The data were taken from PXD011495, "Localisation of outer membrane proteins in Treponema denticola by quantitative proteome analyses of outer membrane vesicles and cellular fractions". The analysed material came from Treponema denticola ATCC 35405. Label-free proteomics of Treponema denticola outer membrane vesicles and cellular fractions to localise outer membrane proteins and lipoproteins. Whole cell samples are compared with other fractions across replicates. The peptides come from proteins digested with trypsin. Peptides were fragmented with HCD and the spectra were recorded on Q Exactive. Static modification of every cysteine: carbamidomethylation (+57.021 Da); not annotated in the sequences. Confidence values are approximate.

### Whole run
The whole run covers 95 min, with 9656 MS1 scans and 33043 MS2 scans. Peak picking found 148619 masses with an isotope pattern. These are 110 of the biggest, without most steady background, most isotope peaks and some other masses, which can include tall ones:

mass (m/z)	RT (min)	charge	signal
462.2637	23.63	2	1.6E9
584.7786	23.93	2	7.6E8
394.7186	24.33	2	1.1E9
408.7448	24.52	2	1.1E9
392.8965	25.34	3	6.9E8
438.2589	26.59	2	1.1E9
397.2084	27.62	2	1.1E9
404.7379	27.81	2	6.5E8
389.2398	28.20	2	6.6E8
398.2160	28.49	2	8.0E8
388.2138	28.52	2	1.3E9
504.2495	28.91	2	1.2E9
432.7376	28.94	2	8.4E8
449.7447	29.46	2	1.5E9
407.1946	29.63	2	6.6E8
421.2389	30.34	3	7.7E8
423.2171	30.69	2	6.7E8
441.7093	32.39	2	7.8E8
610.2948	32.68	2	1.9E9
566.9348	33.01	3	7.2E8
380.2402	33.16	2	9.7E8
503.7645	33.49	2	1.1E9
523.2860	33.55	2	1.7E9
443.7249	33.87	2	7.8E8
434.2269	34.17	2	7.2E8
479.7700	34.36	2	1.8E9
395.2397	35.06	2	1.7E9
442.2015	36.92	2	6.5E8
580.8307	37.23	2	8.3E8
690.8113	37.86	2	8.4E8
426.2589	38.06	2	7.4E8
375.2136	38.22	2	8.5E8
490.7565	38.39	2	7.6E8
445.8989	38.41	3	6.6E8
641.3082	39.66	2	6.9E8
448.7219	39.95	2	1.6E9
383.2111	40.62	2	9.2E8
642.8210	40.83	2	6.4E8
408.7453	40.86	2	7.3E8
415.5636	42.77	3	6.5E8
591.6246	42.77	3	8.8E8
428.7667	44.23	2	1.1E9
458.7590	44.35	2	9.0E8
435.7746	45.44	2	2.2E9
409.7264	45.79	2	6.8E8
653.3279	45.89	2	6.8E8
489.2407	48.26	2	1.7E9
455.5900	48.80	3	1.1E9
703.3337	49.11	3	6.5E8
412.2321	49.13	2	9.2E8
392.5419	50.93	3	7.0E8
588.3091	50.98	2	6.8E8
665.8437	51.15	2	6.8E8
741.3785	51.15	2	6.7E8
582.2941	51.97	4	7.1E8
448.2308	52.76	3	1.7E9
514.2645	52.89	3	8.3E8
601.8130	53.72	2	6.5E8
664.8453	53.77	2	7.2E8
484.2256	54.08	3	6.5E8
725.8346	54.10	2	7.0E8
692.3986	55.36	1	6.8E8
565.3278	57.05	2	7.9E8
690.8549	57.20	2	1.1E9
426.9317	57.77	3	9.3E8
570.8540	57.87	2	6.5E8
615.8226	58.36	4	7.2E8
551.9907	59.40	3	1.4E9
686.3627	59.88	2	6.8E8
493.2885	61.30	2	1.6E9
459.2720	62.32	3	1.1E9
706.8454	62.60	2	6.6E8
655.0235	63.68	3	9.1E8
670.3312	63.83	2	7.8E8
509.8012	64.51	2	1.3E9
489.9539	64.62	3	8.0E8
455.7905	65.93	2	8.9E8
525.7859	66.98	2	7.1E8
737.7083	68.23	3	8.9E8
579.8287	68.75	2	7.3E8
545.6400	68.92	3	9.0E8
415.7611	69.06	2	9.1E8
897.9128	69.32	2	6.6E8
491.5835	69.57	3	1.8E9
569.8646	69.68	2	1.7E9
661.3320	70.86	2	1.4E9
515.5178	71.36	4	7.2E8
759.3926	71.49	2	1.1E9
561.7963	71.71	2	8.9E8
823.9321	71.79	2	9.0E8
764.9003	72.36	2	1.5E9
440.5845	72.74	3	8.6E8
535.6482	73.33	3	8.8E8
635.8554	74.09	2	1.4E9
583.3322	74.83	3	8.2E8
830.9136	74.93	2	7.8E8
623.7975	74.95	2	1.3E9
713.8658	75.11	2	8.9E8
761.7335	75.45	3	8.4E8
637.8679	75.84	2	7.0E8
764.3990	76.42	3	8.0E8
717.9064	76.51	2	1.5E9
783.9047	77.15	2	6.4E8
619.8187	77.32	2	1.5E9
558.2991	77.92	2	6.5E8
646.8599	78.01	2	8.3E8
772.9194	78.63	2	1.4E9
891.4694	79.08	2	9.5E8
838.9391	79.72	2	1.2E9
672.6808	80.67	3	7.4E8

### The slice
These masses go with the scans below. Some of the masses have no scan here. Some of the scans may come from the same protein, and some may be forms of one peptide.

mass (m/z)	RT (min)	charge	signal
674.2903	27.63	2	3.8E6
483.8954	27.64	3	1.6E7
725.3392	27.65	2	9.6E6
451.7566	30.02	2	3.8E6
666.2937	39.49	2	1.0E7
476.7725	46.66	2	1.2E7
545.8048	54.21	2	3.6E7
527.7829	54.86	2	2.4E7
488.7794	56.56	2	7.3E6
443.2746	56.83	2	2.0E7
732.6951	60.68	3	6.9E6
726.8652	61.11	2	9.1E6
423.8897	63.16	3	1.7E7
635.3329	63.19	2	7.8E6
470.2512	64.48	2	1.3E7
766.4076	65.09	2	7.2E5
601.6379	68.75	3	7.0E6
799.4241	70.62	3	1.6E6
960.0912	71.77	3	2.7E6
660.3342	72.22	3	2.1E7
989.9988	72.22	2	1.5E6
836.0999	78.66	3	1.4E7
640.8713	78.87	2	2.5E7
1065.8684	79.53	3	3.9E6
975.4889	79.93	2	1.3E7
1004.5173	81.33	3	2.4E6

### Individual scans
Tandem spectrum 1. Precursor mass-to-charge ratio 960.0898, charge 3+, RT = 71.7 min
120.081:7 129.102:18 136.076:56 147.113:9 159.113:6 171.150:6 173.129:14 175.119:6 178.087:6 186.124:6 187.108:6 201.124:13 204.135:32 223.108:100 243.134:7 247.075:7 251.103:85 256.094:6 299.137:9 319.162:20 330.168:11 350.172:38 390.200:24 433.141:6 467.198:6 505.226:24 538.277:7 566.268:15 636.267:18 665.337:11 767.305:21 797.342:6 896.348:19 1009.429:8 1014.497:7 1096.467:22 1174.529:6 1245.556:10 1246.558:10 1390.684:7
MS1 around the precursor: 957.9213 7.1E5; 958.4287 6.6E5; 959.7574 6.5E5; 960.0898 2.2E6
Rank 1: SYVVTNNHVCAYADSVSIEMMDADGK via the M+2 peak
Confidence in the match: 0.98
Lower-ranked matches: nothing close
Protein: Conserved domain protein (TDE_0752, Q73PP5)
Annotation:
y_1-H2O 129.102
imm Y 136.076
y_1 147.113
int VT-CO 173.129
y_2-H2O 186.124
y_2-NH3 187.108
int VT 201.124
y_2 204.135
a_2 223.108
int IE 243.134
int MD 247.075
b_2 251.103
y_3 319.162
int SIE 330.168
b_3 350.172
y_4 390.200
int MDAD 433.141
int TNNH 467.198
y_5 505.226
y_6 636.267
y_7 767.305
y_8 896.348
y_9 1009.429
b_9 1014.497
y_10 1096.467
b_10 1174.529

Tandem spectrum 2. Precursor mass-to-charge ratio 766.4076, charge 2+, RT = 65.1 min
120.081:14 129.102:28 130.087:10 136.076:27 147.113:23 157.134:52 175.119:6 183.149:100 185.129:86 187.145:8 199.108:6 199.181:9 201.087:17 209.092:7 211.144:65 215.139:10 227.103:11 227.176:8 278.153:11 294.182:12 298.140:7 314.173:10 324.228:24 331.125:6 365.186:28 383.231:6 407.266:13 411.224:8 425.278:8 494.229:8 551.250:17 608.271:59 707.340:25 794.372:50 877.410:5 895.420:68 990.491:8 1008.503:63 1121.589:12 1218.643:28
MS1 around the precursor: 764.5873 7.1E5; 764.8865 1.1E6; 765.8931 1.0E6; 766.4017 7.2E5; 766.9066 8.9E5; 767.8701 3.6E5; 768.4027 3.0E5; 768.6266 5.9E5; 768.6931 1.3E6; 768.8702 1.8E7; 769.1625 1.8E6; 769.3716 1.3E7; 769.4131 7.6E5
Rank 1: IAEPILTSVGGESMK
Confidence in the match: 0.99
Lower-ranked matches: nothing close
Protein: Lipoprotein, putative (TDE_2662, Q73JB3)
Annotation:
y_1-H2O 129.102
y_1-NH3 130.087
y_1 147.113
a_2 157.134
int PI-CO 183.149
b_2 185.129
int LT-CO 187.145
int EP-CO 199.108
int IL-CO 199.181
int AE 201.087
int EP-H2O 209.092
int PI 211.144
int LT 215.139
int EP 227.103
int IL 227.176
y_2 278.153
int AEP 298.140
b_3 314.173
int PIL 324.228
int GGES 331.125
y_3 365.186
a_4 383.231
b_4 411.224
int PILT 425.278
y_4 494.229
y_5 551.250
y_6 608.271
y_7 707.340
y_8 794.372
y_9-H2O 877.410
y_9 895.420
y_10-H2O 990.491
y_10 1008.503
y_11 1121.589
y_12 1218.643

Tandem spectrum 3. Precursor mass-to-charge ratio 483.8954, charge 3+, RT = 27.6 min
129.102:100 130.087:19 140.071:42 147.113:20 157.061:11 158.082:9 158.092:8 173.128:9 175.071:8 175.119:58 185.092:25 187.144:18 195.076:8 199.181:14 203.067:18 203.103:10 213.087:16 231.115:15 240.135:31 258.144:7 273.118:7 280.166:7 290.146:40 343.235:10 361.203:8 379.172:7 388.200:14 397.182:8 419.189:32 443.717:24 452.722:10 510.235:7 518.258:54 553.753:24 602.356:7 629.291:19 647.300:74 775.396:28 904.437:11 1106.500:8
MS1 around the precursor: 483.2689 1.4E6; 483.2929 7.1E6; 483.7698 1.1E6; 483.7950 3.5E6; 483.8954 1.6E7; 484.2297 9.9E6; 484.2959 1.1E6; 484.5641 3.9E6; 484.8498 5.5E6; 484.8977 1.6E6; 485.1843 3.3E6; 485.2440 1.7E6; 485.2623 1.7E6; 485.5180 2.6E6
Rank 1: ETLSDEKEVEDR
Confidence in the match: 0.99
Lower-ranked matches: nothing close
Protein: Conserved domain protein (TDE_0752, Q73PP5)
Annotation:
y_1-NH3 158.092
int SD-CO 175.071
y_1 175.119
int SD 203.067
a_2 203.103
b_2-H2O 213.087
int EK-H2O 240.135
int EK 258.144
y_2-NH3 273.118
y_2 290.146
y_6++ 388.200
y_3 419.189
y_7-H2O++ 443.717
y_7++ 452.722
y_8++ 510.235
y_4 518.258
y_9++ 553.753
y_5-H2O 629.291
y_5 647.300
y_6 775.396
y_7 904.437
y_9 1106.500

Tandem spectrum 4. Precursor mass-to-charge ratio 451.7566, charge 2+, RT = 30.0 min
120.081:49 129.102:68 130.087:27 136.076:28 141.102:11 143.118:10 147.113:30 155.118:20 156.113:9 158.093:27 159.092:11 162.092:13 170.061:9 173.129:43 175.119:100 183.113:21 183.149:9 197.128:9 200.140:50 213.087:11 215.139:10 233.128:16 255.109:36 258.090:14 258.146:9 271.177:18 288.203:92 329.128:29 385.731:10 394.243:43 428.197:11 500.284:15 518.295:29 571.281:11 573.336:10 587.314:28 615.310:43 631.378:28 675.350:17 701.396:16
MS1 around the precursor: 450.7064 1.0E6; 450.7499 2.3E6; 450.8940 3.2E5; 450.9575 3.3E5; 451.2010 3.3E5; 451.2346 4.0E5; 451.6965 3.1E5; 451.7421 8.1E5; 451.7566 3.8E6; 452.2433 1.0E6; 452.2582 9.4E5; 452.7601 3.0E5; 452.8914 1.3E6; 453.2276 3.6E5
Rank 1: DRLTEIR
Confidence in the match: 0.99
Lower-ranked matches: nothing close
Protein: Lipoprotein, putative (TDE_2662, Q73JB3)
Annotation:
y_1-NH3 158.093
y_1 175.119
int LT-H2O 197.128
int LT 215.139
b_2-NH3 255.109
y_2-NH3 271.177
y_2 288.203
y_6-NH3++ 385.731
y_6++ 394.243
y_4-H2O 500.284
y_4 518.295
a_5 587.314
b_5 615.310
y_5 631.378

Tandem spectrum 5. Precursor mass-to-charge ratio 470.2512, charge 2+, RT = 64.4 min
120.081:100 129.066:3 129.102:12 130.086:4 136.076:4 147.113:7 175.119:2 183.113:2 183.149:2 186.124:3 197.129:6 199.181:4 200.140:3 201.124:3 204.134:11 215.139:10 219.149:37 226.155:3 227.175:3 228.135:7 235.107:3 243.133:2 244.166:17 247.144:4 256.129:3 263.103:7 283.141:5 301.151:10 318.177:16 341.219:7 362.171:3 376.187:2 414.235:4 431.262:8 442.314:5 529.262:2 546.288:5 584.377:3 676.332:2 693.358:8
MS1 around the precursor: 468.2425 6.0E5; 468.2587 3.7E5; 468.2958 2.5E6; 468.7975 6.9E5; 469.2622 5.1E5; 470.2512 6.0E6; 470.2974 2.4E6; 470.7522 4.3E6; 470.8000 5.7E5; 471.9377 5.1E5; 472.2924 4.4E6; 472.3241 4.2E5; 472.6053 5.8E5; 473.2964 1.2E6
Rank 1: FVFDINGK
Confidence in the match: 0.99
Lower-ranked matches: nothing close
Protein: Conserved domain protein (TDE_0752, Q73PP5)
Annotation:
imm F 120.081
y_1-H2O 129.102
y_1-NH3 130.086
y_1 147.113
y_2-H2O 186.124
int IN-CO 200.140
y_2 204.134
a_2 219.149
int IN 228.135
int FD-CO 235.107
b_2 247.144
int FD 263.103
y_3-NH3 301.151
y_3 318.177
int VFD 362.171
int FDI 376.187
y_4-NH3 414.235
y_4 431.262
y_5-NH3 529.262
y_5 546.288
y_6-NH3 676.332
y_6 693.358

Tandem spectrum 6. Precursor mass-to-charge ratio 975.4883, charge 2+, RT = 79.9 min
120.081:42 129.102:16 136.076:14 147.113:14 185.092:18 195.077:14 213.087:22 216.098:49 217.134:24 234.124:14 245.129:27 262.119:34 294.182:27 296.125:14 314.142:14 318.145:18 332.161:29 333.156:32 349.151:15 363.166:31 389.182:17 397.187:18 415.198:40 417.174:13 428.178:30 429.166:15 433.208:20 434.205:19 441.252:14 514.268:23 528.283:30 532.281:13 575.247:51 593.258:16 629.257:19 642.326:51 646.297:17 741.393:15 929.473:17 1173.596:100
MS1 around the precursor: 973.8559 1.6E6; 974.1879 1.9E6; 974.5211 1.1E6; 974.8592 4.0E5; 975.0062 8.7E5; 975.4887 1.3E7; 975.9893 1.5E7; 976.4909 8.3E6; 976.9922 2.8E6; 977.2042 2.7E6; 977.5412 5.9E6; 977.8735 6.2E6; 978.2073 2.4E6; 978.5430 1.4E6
Rank 1: ETTNFAIPFSTVNSFFK
Confidence in the match: 0.99
Lower-ranked matches: nothing close
Protein: Conserved domain protein (TDE_0752, Q73PP5)
Annotation:
imm F 120.081
y_1-H2O 129.102
y_1 147.113
b_2-H2O 213.087
int TN 216.098
int PF-CO 217.134
int NF-CO 234.124
int PF 245.129
int NF 262.119
y_2 294.182
int PFS 332.161
int NFA 333.156
int NSF 349.151
int TNF 363.166
b_4-H2O 428.178
b_4-NH3 429.166
int PFST 433.208
int TNFA 434.205
y_3 441.252
y_4 528.283
int PFSTV 532.281
b_5-H2O 575.247
b_5 593.258
y_5 642.326
y_6 741.393
y_8 929.473
y_10 1173.596

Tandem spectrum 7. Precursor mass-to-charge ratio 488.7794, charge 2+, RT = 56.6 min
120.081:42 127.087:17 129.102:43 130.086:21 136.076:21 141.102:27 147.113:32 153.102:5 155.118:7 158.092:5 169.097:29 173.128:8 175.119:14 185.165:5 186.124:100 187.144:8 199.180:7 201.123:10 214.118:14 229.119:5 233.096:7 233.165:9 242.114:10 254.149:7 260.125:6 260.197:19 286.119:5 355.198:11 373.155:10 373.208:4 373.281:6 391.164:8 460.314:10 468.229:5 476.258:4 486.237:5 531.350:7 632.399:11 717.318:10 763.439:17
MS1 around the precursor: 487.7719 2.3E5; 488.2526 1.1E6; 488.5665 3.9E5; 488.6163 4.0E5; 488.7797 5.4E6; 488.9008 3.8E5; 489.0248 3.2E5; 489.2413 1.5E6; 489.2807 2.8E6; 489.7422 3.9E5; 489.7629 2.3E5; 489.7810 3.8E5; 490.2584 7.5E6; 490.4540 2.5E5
Rank 1: NVMTASLLK
Confidence in the match: 0.99
Lower-ranked matches: nothing close
Protein: Lipoprotein, putative (TDE_2662, Q73JB3)
Annotation:
y_1-H2O 129.102
y_1-NH3 130.086
y_1 147.113
int SL-CO 173.128
a_2 186.124
int SL 201.123
b_2 214.118
int MT 233.096
int TAS-H2O 242.114
int TAS 260.125
y_2 260.197
int TASL 373.208
y_3 373.281
int MTAS 391.164
y_4 460.314
y_5 531.350
y_6 632.399
y_7 763.439

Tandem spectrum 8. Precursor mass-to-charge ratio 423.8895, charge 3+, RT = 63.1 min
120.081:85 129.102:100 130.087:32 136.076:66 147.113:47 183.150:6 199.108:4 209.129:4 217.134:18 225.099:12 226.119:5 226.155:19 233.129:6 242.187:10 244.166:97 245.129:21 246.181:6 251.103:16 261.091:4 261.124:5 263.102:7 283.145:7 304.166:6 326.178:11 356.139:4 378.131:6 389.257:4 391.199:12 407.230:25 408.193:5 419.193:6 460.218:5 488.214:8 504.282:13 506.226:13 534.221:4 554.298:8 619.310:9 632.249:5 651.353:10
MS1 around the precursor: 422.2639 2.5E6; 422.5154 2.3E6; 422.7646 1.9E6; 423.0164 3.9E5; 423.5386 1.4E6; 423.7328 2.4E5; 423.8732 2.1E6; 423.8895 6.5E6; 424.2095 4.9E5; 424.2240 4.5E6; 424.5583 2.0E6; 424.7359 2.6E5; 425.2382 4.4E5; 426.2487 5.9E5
Rank 1: IKFDDPFYPK
Confidence in the match: 0.99
Lower-ranked matches: nothing close
Protein: Conserved domain protein (TDE_0752, Q73PP5)
Annotation:
imm F 120.081
y_1-H2O 129.102
y_1-NH3 130.087
imm Y 136.076
y_1 147.113
int PF-CO 217.134
y_2-H2O 226.155
int YP-CO 233.129
b_2 242.187
y_2 244.166
int PF 245.129
int YP 261.124
int FD 263.102
y_5++ 326.178
int FDD 378.131
b_3 389.257
int KFD 391.199
y_3 407.230
int PFY 408.193
b_4 504.282
y_8-NH3++ 506.226
y_4 554.298
b_5 619.310
y_5 651.353

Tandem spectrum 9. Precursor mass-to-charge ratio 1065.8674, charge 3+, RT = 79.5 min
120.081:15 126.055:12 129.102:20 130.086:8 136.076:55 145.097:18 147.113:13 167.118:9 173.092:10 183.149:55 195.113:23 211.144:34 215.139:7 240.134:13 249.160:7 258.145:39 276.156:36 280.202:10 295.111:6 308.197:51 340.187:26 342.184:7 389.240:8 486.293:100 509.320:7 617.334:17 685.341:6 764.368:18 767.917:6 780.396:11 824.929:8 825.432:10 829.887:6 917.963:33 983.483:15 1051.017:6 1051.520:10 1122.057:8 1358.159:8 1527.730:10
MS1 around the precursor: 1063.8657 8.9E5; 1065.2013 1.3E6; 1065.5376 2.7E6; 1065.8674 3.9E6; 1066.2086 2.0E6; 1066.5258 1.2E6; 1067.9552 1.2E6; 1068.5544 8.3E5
Rank 1: TAPPLPGVVRPFGMIGDDADMYIYMPIEK via the M+2 peak
Confidence in the match: 0.90
Lower-ranked matches: nothing close
Protein: Lipoprotein, putative (TDE_2662, Q73JB3)
Annotation:
imm F 120.081
y_1-H2O 129.102
y_1-NH3 130.086
imm Y 136.076
a_2 145.097
y_1 147.113
int PP-CO 167.118
b_2 173.092
int PL-CO 183.149
int PP 195.113
int PL 211.144
y_2-H2O 258.145
y_2 276.156
int MY 295.111
int PPL 308.197
int PIE 340.187
int MPI 342.184
y_3 389.240
y_4 486.293
int PGVVR 509.320
y_5 617.334
y_6 780.396

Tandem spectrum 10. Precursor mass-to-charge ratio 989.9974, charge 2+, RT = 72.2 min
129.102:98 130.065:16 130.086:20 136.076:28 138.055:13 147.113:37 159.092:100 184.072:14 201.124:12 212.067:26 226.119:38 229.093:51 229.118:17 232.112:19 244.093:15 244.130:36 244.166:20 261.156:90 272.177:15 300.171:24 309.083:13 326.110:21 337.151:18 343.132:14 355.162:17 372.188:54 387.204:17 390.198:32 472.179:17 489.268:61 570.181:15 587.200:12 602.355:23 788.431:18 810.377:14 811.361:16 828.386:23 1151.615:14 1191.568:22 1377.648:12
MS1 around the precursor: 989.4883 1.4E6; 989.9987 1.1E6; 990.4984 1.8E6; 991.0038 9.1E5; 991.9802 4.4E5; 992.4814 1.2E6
Rank 1: NNNEDKLYSLWIVENK
Confidence in the match: 0.99
Lower-ranked matches: nothing close
Protein: Conserved domain protein (TDE_0752, Q73PP5)
Annotation:
y_1-H2O 129.102
y_1-NH3 130.086
imm Y 136.076
y_1 147.113
imm W 159.092
int SL 201.124
b_2-NH3 212.067
b_2 229.093
int VE 229.118
int NE 244.093
y_2-NH3 244.130
y_2 261.156
int LW-CO 272.177
int LW 300.171
b_3-NH3 326.110
y_3-H2O 372.188
int SLW 387.204
y_3 390.198
b_4 472.179
y_4 489.268
b_5-NH3 570.181
y_5 602.355
y_6 788.431
b_7-H2O 810.377
b_7-NH3 811.361
b_7 828.386
y_9 1151.615
b_10 1191.568
b_11 1377.648

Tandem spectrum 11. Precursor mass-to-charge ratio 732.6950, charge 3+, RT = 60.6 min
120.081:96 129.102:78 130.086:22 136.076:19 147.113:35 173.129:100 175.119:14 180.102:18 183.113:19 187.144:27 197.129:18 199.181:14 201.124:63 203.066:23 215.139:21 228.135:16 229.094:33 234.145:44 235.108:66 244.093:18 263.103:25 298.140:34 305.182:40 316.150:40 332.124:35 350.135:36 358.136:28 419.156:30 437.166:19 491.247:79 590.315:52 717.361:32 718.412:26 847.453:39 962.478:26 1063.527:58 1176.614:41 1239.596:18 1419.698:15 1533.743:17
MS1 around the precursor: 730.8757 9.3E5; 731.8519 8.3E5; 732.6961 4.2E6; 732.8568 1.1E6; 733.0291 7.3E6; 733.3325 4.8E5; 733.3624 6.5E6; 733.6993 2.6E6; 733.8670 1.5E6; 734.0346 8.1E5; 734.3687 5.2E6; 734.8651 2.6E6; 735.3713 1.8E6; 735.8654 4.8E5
Rank 1: ISDFSLNNELTDEKVGEASK
Confidence in the match: 0.99
Lower-ranked matches: nothing close
Protein: Conserved domain protein (TDE_0752, Q73PP5)
Annotation:
imm F 120.081
y_1-H2O 129.102
y_1-NH3 130.086
y_1 147.113
a_2 173.129
b_2-H2O 183.113
int LT-CO 187.144
int LT-H2O 197.129
b_2 201.124
int SD 203.066
int LT 215.139
int LN 228.135
int NN 229.094
y_2 234.145
int FS 235.108
int NE 244.093
int DF 263.103
b_3-H2O 298.140
y_3 305.182
b_3 316.150
int SDF-H2O 332.124
int SDF 350.135
int NNE 358.136
int SDFS 437.166
y_5 491.247
y_6 590.315
y_7 718.412
y_8 847.453
y_9 962.478
y_10 1063.527
y_11 1176.614
y_13 1419.698
y_14 1533.743

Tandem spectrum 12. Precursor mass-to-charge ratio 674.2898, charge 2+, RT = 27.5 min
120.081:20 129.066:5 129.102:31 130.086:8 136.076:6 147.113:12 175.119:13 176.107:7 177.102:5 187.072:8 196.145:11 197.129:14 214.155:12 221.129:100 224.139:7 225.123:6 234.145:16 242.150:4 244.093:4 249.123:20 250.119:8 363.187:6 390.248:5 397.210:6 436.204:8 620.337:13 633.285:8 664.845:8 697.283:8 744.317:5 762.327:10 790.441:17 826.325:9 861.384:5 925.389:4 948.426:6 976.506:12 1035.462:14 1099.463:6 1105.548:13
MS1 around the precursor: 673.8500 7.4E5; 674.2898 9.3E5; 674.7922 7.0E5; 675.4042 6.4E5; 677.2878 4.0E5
Rank 1: TFSSVENM(ox)SDSK
Confidence in the match: 0.99
Lower-ranked matches: nothing close
Protein: Conserved domain protein (TDE_0752, Q73PP5)
Annotation:
imm F 120.081
y_1-H2O 129.102
y_1-NH3 130.086
y_1 147.113
a_2 221.129
y_2 234.145
int EN 244.093
b_2 249.123
y_4 436.204
b_6-H2O 633.285
y_6 697.283
y_7-CH4SO 762.327
y_7 826.325
y_8 925.389
y_9-CH4SO 948.426
y_10-CH4SO 1035.462
y_10 1099.463

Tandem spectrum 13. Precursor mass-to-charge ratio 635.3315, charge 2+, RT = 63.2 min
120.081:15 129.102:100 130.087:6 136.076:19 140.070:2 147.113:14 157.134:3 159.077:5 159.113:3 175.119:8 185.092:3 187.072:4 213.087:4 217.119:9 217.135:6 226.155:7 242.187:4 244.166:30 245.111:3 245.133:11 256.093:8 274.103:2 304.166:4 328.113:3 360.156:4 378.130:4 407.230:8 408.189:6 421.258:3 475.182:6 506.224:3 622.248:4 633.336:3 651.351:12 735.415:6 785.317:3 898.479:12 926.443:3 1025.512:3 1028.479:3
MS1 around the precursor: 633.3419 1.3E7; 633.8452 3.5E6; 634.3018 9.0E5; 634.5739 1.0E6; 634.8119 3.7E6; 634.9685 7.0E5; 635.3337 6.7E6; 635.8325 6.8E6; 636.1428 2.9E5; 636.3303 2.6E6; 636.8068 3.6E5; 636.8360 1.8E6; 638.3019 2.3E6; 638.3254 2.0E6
Same neutral mass as scan 8, at another charge and at about the same time. The peaks in common include scan 8's b_2, y_1, y_2, y_3 and y_5.
Rank 1: IKFDDPFYPK
Confidence in the match: 0.99
Lower-ranked matches: nothing close
Protein: Conserved domain protein (TDE_0752, Q73PP5)
Annotation:
imm F 120.081
y_1-H2O 129.102
y_1-NH3 130.087
imm Y 136.076
y_1 147.113
y_2-H2O 226.155
b_2 242.187
y_2 244.166
int DDP 328.113
int DPF 360.156
int FDD 378.130
y_3 407.230
int PFY 408.189
int FDDP 475.182
y_8-NH3++ 506.224
y_5 651.351
y_8 1028.479

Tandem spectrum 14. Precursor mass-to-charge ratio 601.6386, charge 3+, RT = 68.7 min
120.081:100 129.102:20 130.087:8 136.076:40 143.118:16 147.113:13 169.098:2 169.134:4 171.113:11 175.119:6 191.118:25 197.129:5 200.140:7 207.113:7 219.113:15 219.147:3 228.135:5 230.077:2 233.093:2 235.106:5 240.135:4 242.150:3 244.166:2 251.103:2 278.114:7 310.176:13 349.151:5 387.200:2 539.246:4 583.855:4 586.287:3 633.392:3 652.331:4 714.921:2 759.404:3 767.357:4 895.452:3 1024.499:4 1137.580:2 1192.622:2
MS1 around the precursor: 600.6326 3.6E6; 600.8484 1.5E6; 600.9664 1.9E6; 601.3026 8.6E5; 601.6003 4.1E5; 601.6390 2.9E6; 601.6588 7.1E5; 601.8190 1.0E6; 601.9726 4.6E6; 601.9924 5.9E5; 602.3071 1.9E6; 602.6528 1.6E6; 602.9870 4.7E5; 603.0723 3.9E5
Rank 1: FAVAYNLEKDINDYK
Confidence in the match: 0.99
Lower-ranked matches: nothing close
Protein: Conserved domain protein (TDE_0752, Q73PP5)
Annotation:
imm F 120.081
y_1-H2O 129.102
y_1-NH3 130.087
imm Y 136.076
int AV-CO 143.118
y_1 147.113
int AV 171.113
a_2 191.118
int NL-CO 200.140
int AY-CO 207.113
b_2 219.113
int NL 228.135
int ND 230.077
int AY 235.106
int AVA 242.150
int YN 278.114
y_2 310.176
int AYN 349.151
y_4 539.246
y_5 652.331
y_6 767.357
y_7 895.452
y_8 1024.499
y_9 1137.580

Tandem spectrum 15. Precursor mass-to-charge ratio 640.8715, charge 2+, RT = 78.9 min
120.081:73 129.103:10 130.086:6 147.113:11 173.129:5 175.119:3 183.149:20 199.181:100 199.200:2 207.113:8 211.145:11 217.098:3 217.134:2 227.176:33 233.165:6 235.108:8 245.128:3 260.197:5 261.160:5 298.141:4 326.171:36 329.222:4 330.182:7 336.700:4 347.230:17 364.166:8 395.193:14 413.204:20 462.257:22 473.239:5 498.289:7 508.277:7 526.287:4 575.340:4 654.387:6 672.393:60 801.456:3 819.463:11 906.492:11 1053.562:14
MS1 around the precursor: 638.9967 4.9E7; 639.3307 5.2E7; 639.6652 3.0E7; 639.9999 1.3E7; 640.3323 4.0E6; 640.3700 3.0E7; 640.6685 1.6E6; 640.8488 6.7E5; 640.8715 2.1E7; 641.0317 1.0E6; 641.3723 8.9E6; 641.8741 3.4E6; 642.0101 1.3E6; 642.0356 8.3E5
Rank 1: IIFSFPIDSLK via the M+1 peak
Confidence in the match: 0.99
Lower-ranked matches: nothing close
Protein: Conserved domain protein (TDE_0752, Q73PP5)
Annotation:
imm F 120.081
y_1-H2O 129.103
y_1-NH3 130.086
y_1 147.113
int PI-CO 183.149
a_2 199.181
int FS-CO 207.113
int PI 211.145
int FS-H2O 217.098
int FP-CO 217.134
b_2 227.176
int IF-CO 233.165
int FS 235.108
int FP 245.128
y_2 260.197
int IF 261.160
int PID 326.171
y_3-H2O 329.222
y_6++ 336.700
y_3 347.230
int PIDS 413.204
y_4 462.257
int FPID 473.239
int PIDSL 526.287
y_5 575.340
y_6-H2O 654.387
y_6 672.393
y_7-H2O 801.456
y_7 819.463
y_8 906.492
y_9 1053.562

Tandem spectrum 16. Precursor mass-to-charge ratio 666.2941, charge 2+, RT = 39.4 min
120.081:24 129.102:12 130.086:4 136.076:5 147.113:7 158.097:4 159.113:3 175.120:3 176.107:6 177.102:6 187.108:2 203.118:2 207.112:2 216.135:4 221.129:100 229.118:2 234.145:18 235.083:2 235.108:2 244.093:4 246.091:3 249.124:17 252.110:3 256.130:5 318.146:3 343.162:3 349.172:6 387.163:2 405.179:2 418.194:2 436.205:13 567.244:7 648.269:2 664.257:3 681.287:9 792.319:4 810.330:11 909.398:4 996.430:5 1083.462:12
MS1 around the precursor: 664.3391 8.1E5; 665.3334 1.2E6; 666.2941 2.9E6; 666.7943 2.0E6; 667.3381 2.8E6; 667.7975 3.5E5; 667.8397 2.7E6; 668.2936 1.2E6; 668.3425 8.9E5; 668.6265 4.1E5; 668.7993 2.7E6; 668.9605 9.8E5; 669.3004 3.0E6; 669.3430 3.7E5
Against scan 12, this peptide measures about 15.99 Da lighter. Recurring here: scan 12's b_2, y_1, y_2 and y_4. Moved by the same mass: that scan's y_6 to 681.287, y_7 to 810.330, y_8 to 909.398, y_10 to 1083.462.
Rank 1: TFSSVENMSDSK
Confidence in the match: 0.99
Lower-ranked matches: nothing close
Protein: Conserved domain protein (TDE_0752, Q73PP5)
Annotation:
imm F 120.081
y_1-H2O 129.102
y_1-NH3 130.086
y_1 147.113
int SV-CO 159.113
int SV 187.108
int FS-CO 207.112
y_2-H2O 216.135
a_2 221.129
int VE 229.118
y_2 234.145
int FS 235.108
int EN 244.093
int NM 246.091
b_2 249.124
b_3-H2O 318.146
int VEN 343.162
y_3 349.172
b_4-H2O 405.179
y_4-H2O 418.194
y_4 436.205
y_5 567.244
y_6-NH3 664.257
y_6 681.287
y_7-H2O 792.319
y_7 810.330
y_8 909.398
y_9 996.430
y_10 1083.462

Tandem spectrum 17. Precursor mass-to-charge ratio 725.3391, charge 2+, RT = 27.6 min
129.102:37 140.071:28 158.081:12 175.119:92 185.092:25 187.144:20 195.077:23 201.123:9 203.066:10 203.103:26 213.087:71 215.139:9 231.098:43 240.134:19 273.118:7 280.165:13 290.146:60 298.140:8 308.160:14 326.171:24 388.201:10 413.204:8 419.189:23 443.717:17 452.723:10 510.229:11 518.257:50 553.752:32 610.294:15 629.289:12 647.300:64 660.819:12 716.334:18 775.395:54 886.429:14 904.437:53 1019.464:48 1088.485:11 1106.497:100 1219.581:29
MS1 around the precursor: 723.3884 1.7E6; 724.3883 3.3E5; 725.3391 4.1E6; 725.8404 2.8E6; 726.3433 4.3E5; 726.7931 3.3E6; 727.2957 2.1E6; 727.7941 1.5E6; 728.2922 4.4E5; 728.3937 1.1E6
Same neutral mass as scan 3, in a different charge state and at about the same time. Recurring here: scan 3's y_4, y_5, y_6, y_6++, y_7, y_7++, y_9 and y_9++.
Rank 1: ETLSDEKEVEDR
Confidence in the match: 0.99
Lower-ranked matches: nothing close
Protein: Conserved domain protein (TDE_0752, Q73PP5)
Annotation:
y_1 175.119
int TL-CO 187.144
int LS 201.123
int SD 203.066
a_2 203.103
b_2-H2O 213.087
int TL 215.139
b_2 231.098
y_2-NH3 273.118
y_2 290.146
b_3-H2O 326.171
y_6++ 388.201
b_4-H2O 413.204
y_3 419.189
y_7-H2O++ 443.717
y_7++ 452.723
y_4 518.257
y_9++ 553.752
y_10++ 610.294
y_5-H2O 629.289
y_5 647.300
y_11++ 660.819
precursor-H2O++ 716.334
y_6 775.395
y_7-H2O 886.429
y_7 904.437
y_8 1019.464
y_9-H2O 1088.485
y_9 1106.497
y_10 1219.581

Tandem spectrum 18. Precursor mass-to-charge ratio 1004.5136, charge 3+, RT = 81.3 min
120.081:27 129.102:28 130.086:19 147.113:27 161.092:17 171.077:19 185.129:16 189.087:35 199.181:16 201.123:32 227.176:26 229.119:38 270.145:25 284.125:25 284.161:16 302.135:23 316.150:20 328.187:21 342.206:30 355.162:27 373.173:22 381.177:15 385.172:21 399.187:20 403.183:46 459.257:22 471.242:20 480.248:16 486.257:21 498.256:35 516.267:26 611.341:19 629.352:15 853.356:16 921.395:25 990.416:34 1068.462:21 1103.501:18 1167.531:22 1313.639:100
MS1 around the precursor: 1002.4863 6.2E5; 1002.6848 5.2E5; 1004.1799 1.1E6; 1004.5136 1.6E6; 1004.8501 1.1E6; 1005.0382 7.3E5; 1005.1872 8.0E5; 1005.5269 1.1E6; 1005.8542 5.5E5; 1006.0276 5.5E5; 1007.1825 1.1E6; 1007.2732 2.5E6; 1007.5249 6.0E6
Rank 1: STVDLLIAETAIENNIPLLHDDDDFVK via the M+1 peak
Confidence in the match: 0.70
Lower-ranked matches: STVDLLIAETAIEN(deam)NIPLLHDDDDFVK (prob. 0.10); STVDLLIAETAIENN(deam)IPLLHDDDDFVK (prob. 0.10)
A deamidated peptide is hard to tell from a heavier isotope of the unmodified one.
Protein: PIN domain protein (TDE_0280, Q73R13)
Annotation, taking the likeliest candidate:
imm F 120.081
y_1-H2O 129.102
y_1-NH3 130.086
y_1 147.113
a_2 161.092
b_2-H2O 171.077
int IA 185.129
b_2 189.087
int LL-CO 199.181
int TV 201.123
int LL 227.176
int DL 229.119
b_3-H2O 270.145
int AET-H2O 284.125
int AET 302.135
int TVD 316.150
int VDL 328.187
int DLL 342.206
int AETA 373.173
b_4-H2O 385.172
b_4 403.183
b_5-H2O 498.256
b_5 516.267
b_6-H2O 611.341
b_6 629.352
y_7 853.356
y_8 990.416
y_9 1103.501
y_11 1313.639

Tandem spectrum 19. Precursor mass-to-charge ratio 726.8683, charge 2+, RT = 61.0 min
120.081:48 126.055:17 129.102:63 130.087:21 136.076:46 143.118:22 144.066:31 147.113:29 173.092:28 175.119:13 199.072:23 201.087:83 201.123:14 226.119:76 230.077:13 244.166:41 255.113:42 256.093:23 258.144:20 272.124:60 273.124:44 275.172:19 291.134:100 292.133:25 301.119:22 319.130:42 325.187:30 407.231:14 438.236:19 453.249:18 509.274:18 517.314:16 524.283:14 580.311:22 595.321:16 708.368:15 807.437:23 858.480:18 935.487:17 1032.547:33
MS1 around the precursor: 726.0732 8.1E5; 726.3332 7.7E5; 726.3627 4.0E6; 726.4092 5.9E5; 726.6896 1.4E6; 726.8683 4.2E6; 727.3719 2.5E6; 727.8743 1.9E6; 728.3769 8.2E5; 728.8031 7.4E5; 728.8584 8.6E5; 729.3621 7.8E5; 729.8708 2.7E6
Rank 1: AEAVFLEQASYPK
Confidence in the match: 0.90
Lower-ranked matches: nothing close
Protein: Conserved domain protein (TDE_0752, Q73PP5)
Annotation:
imm F 120.081
y_1-H2O 129.102
y_1-NH3 130.087
imm Y 136.076
y_1 147.113
a_2 173.092
b_2 201.087
y_2 244.166
b_3 272.124
y_3 407.231
y_8 935.487

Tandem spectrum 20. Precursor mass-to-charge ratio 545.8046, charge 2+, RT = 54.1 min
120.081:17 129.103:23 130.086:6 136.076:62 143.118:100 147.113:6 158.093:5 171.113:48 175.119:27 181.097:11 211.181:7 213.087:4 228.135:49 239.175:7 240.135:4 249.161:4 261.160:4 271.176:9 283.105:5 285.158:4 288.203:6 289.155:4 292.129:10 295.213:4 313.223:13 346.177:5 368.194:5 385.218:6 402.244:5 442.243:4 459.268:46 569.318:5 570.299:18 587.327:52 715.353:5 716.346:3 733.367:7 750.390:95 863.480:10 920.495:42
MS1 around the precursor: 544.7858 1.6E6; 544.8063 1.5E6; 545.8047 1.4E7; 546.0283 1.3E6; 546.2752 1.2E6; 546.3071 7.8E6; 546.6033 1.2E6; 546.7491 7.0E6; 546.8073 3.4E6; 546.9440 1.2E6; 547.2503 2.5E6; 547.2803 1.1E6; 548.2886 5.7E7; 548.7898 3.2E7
Rank 1: GLGLYQGNLR
Confidence in the match: 0.99
Lower-ranked matches: nothing close
Protein: Conserved domain protein (TDE_0752, Q73PP5)
Annotation:
imm Y 136.076
a_2 143.118
y_1-NH3 158.093
b_2 171.113
y_1 175.119
b_3 228.135
y_2-NH3 271.176
int GNL 285.158
y_2 288.203
int YQ 292.129
y_3-NH3 385.218
y_3 402.244
y_4-NH3 442.243
y_4 459.268
y_5-NH3 570.299
y_5 587.327
y_6-NH3 733.367
y_6 750.390
y_7 863.480
y_8 920.495

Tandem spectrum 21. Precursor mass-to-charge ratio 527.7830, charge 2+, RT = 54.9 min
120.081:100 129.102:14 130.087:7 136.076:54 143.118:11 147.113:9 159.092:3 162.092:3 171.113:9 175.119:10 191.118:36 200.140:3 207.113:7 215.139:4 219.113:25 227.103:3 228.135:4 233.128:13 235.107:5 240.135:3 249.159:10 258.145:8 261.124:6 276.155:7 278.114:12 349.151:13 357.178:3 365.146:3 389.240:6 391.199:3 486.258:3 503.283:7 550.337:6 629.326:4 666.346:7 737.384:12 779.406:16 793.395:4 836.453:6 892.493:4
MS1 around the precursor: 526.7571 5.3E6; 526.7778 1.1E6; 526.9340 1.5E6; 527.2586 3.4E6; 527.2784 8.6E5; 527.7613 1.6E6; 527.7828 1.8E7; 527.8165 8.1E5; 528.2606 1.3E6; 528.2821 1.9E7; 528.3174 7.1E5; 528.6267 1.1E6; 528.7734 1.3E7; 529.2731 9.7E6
Relative to scan 14, the neutral mass is about 748.34 Da lighter. The peaks in common include that scan's b_2 and y_1. Moved by the same mass: scan 14's y_8 to 276.155 (y_2 here), y_9 to 389.240 (y_3 here).
Rank 1: FAVAYNLEK
Confidence in the match: 0.99
Lower-ranked matches: nothing close
Protein: Conserved domain protein (TDE_0752, Q73PP5)
Annotation:
imm F 120.081
y_1-H2O 129.102
y_1-NH3 130.087
imm Y 136.076
int AV-CO 143.118
y_1 147.113
int AV 171.113
a_2 191.118
int NL-CO 200.140
int AY-CO 207.113
b_2 219.113
int NL 228.135
int AY 235.107
y_2-H2O 258.145
y_2 276.155
int YN 278.114
int AYN 349.151
int NLE 357.178
y_3 389.240
int YNL 391.199
y_4-NH3 486.258
y_4 503.283
y_5 666.346
y_6 737.384
b_7 779.406
y_7 836.453

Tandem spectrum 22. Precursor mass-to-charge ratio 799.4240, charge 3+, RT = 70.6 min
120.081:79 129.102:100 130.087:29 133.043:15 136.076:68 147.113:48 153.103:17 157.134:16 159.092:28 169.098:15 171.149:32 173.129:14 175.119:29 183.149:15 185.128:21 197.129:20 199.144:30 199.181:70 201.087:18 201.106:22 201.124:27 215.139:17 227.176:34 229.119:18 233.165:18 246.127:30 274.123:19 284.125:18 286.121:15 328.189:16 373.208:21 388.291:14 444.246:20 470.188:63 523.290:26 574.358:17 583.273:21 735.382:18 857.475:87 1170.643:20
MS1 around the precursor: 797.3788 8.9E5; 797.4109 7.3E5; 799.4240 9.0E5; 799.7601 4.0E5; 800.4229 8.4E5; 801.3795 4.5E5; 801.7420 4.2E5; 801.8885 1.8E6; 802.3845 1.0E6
Rank 1: IIANSAEDDLAIAEIPADADIKK
Confidence in the match: 0.90
Lower-ranked matches: nothing close
Protein: Conserved domain protein (TDE_0752, Q73PP5)
Annotation:
y_1-H2O 129.102
y_1-NH3 130.087
y_1 147.113
a_2 199.181
b_2 227.176
int PAD 284.125
y_3 388.291
int PADAD 470.188
y_5 574.358
int PADADI 583.273
y_8 857.475
y_11 1170.643

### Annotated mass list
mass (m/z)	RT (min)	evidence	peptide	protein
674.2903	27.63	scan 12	TFSSVENM(ox)SDSK	Conserved domain protein (Q73PP5)
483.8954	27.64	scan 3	ETLSDEKEVEDR	Conserved domain protein (Q73PP5)
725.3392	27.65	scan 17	ETLSDEKEVEDR	Conserved domain protein (Q73PP5)
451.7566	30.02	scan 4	DRLTEIR	Lipoprotein, putative (Q73JB3)
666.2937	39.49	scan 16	TFSSVENMSDSK	Conserved domain protein (Q73PP5)
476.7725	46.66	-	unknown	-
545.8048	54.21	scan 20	GLGLYQGNLR	Conserved domain protein (Q73PP5)
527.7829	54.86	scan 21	FAVAYNLEK	Conserved domain protein (Q73PP5)
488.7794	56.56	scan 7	NVMTASLLK	Lipoprotein, putative (Q73JB3)
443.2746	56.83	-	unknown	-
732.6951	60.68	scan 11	ISDFSLNNELTDEKVGEASK	Conserved domain protein (Q73PP5)
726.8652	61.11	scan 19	AEAVFLEQASYPK	Conserved domain protein (Q73PP5)
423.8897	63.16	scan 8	IKFDDPFYPK	Conserved domain protein (Q73PP5)
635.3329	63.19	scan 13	IKFDDPFYPK	Conserved domain protein (Q73PP5)
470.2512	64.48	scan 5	FVFDINGK	Conserved domain protein (Q73PP5)
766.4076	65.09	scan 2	IAEPILTSVGGESMK	Lipoprotein, putative (Q73JB3)
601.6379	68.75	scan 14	FAVAYNLEKDINDYK	Conserved domain protein (Q73PP5)
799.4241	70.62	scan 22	IIANSAEDDLAIAEIPADADIKK	Conserved domain protein (Q73PP5)
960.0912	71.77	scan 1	SYVVTNNHVCAYADSVSIEMMDADGK via the M+2 peak	Conserved domain protein (Q73PP5)
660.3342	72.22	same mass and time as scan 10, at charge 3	NNNEDKLYSLWIVENK	Conserved domain protein (Q73PP5)
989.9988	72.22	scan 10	NNNEDKLYSLWIVENK	Conserved domain protein (Q73PP5)
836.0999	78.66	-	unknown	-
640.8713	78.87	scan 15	IIFSFPIDSLK via the M+1 peak	Conserved domain protein (Q73PP5)
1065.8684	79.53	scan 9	TAPPLPGVVRPFGMIGDDADMYIYMPIEK via the M+2 peak	Lipoprotein, putative (Q73JB3)
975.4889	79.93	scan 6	ETTNFAIPFSTVNSFFK	Conserved domain protein (Q73PP5)
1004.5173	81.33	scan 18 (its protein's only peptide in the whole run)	STVDLLIAETAIENNIPLLHDDDDFVK via the M+1 peak (uncertain)	PIN domain protein (Q73R13) (rests on one peptide)

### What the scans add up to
- Scans 1, 3, 5, 6, 8, 10, 11, 12, 13, 14, 15, 16, 17, 19, 20, 21 and 22: 14 peptides of Conserved domain protein (TDE_0752, Q73PP5). These scans cover residues 81-106, 116-148, 179-188, 233-249, 267-291, 334-371, 382-397, 401-420 and 569-576 of its 609 residues.
- Scans 2, 4, 7 and 9: 4 peptides of Lipoprotein, putative (TDE_2662, Q73JB3). These scans cover residues 29-57, 61-75, 92-98 and 239-247 of its 287 residues.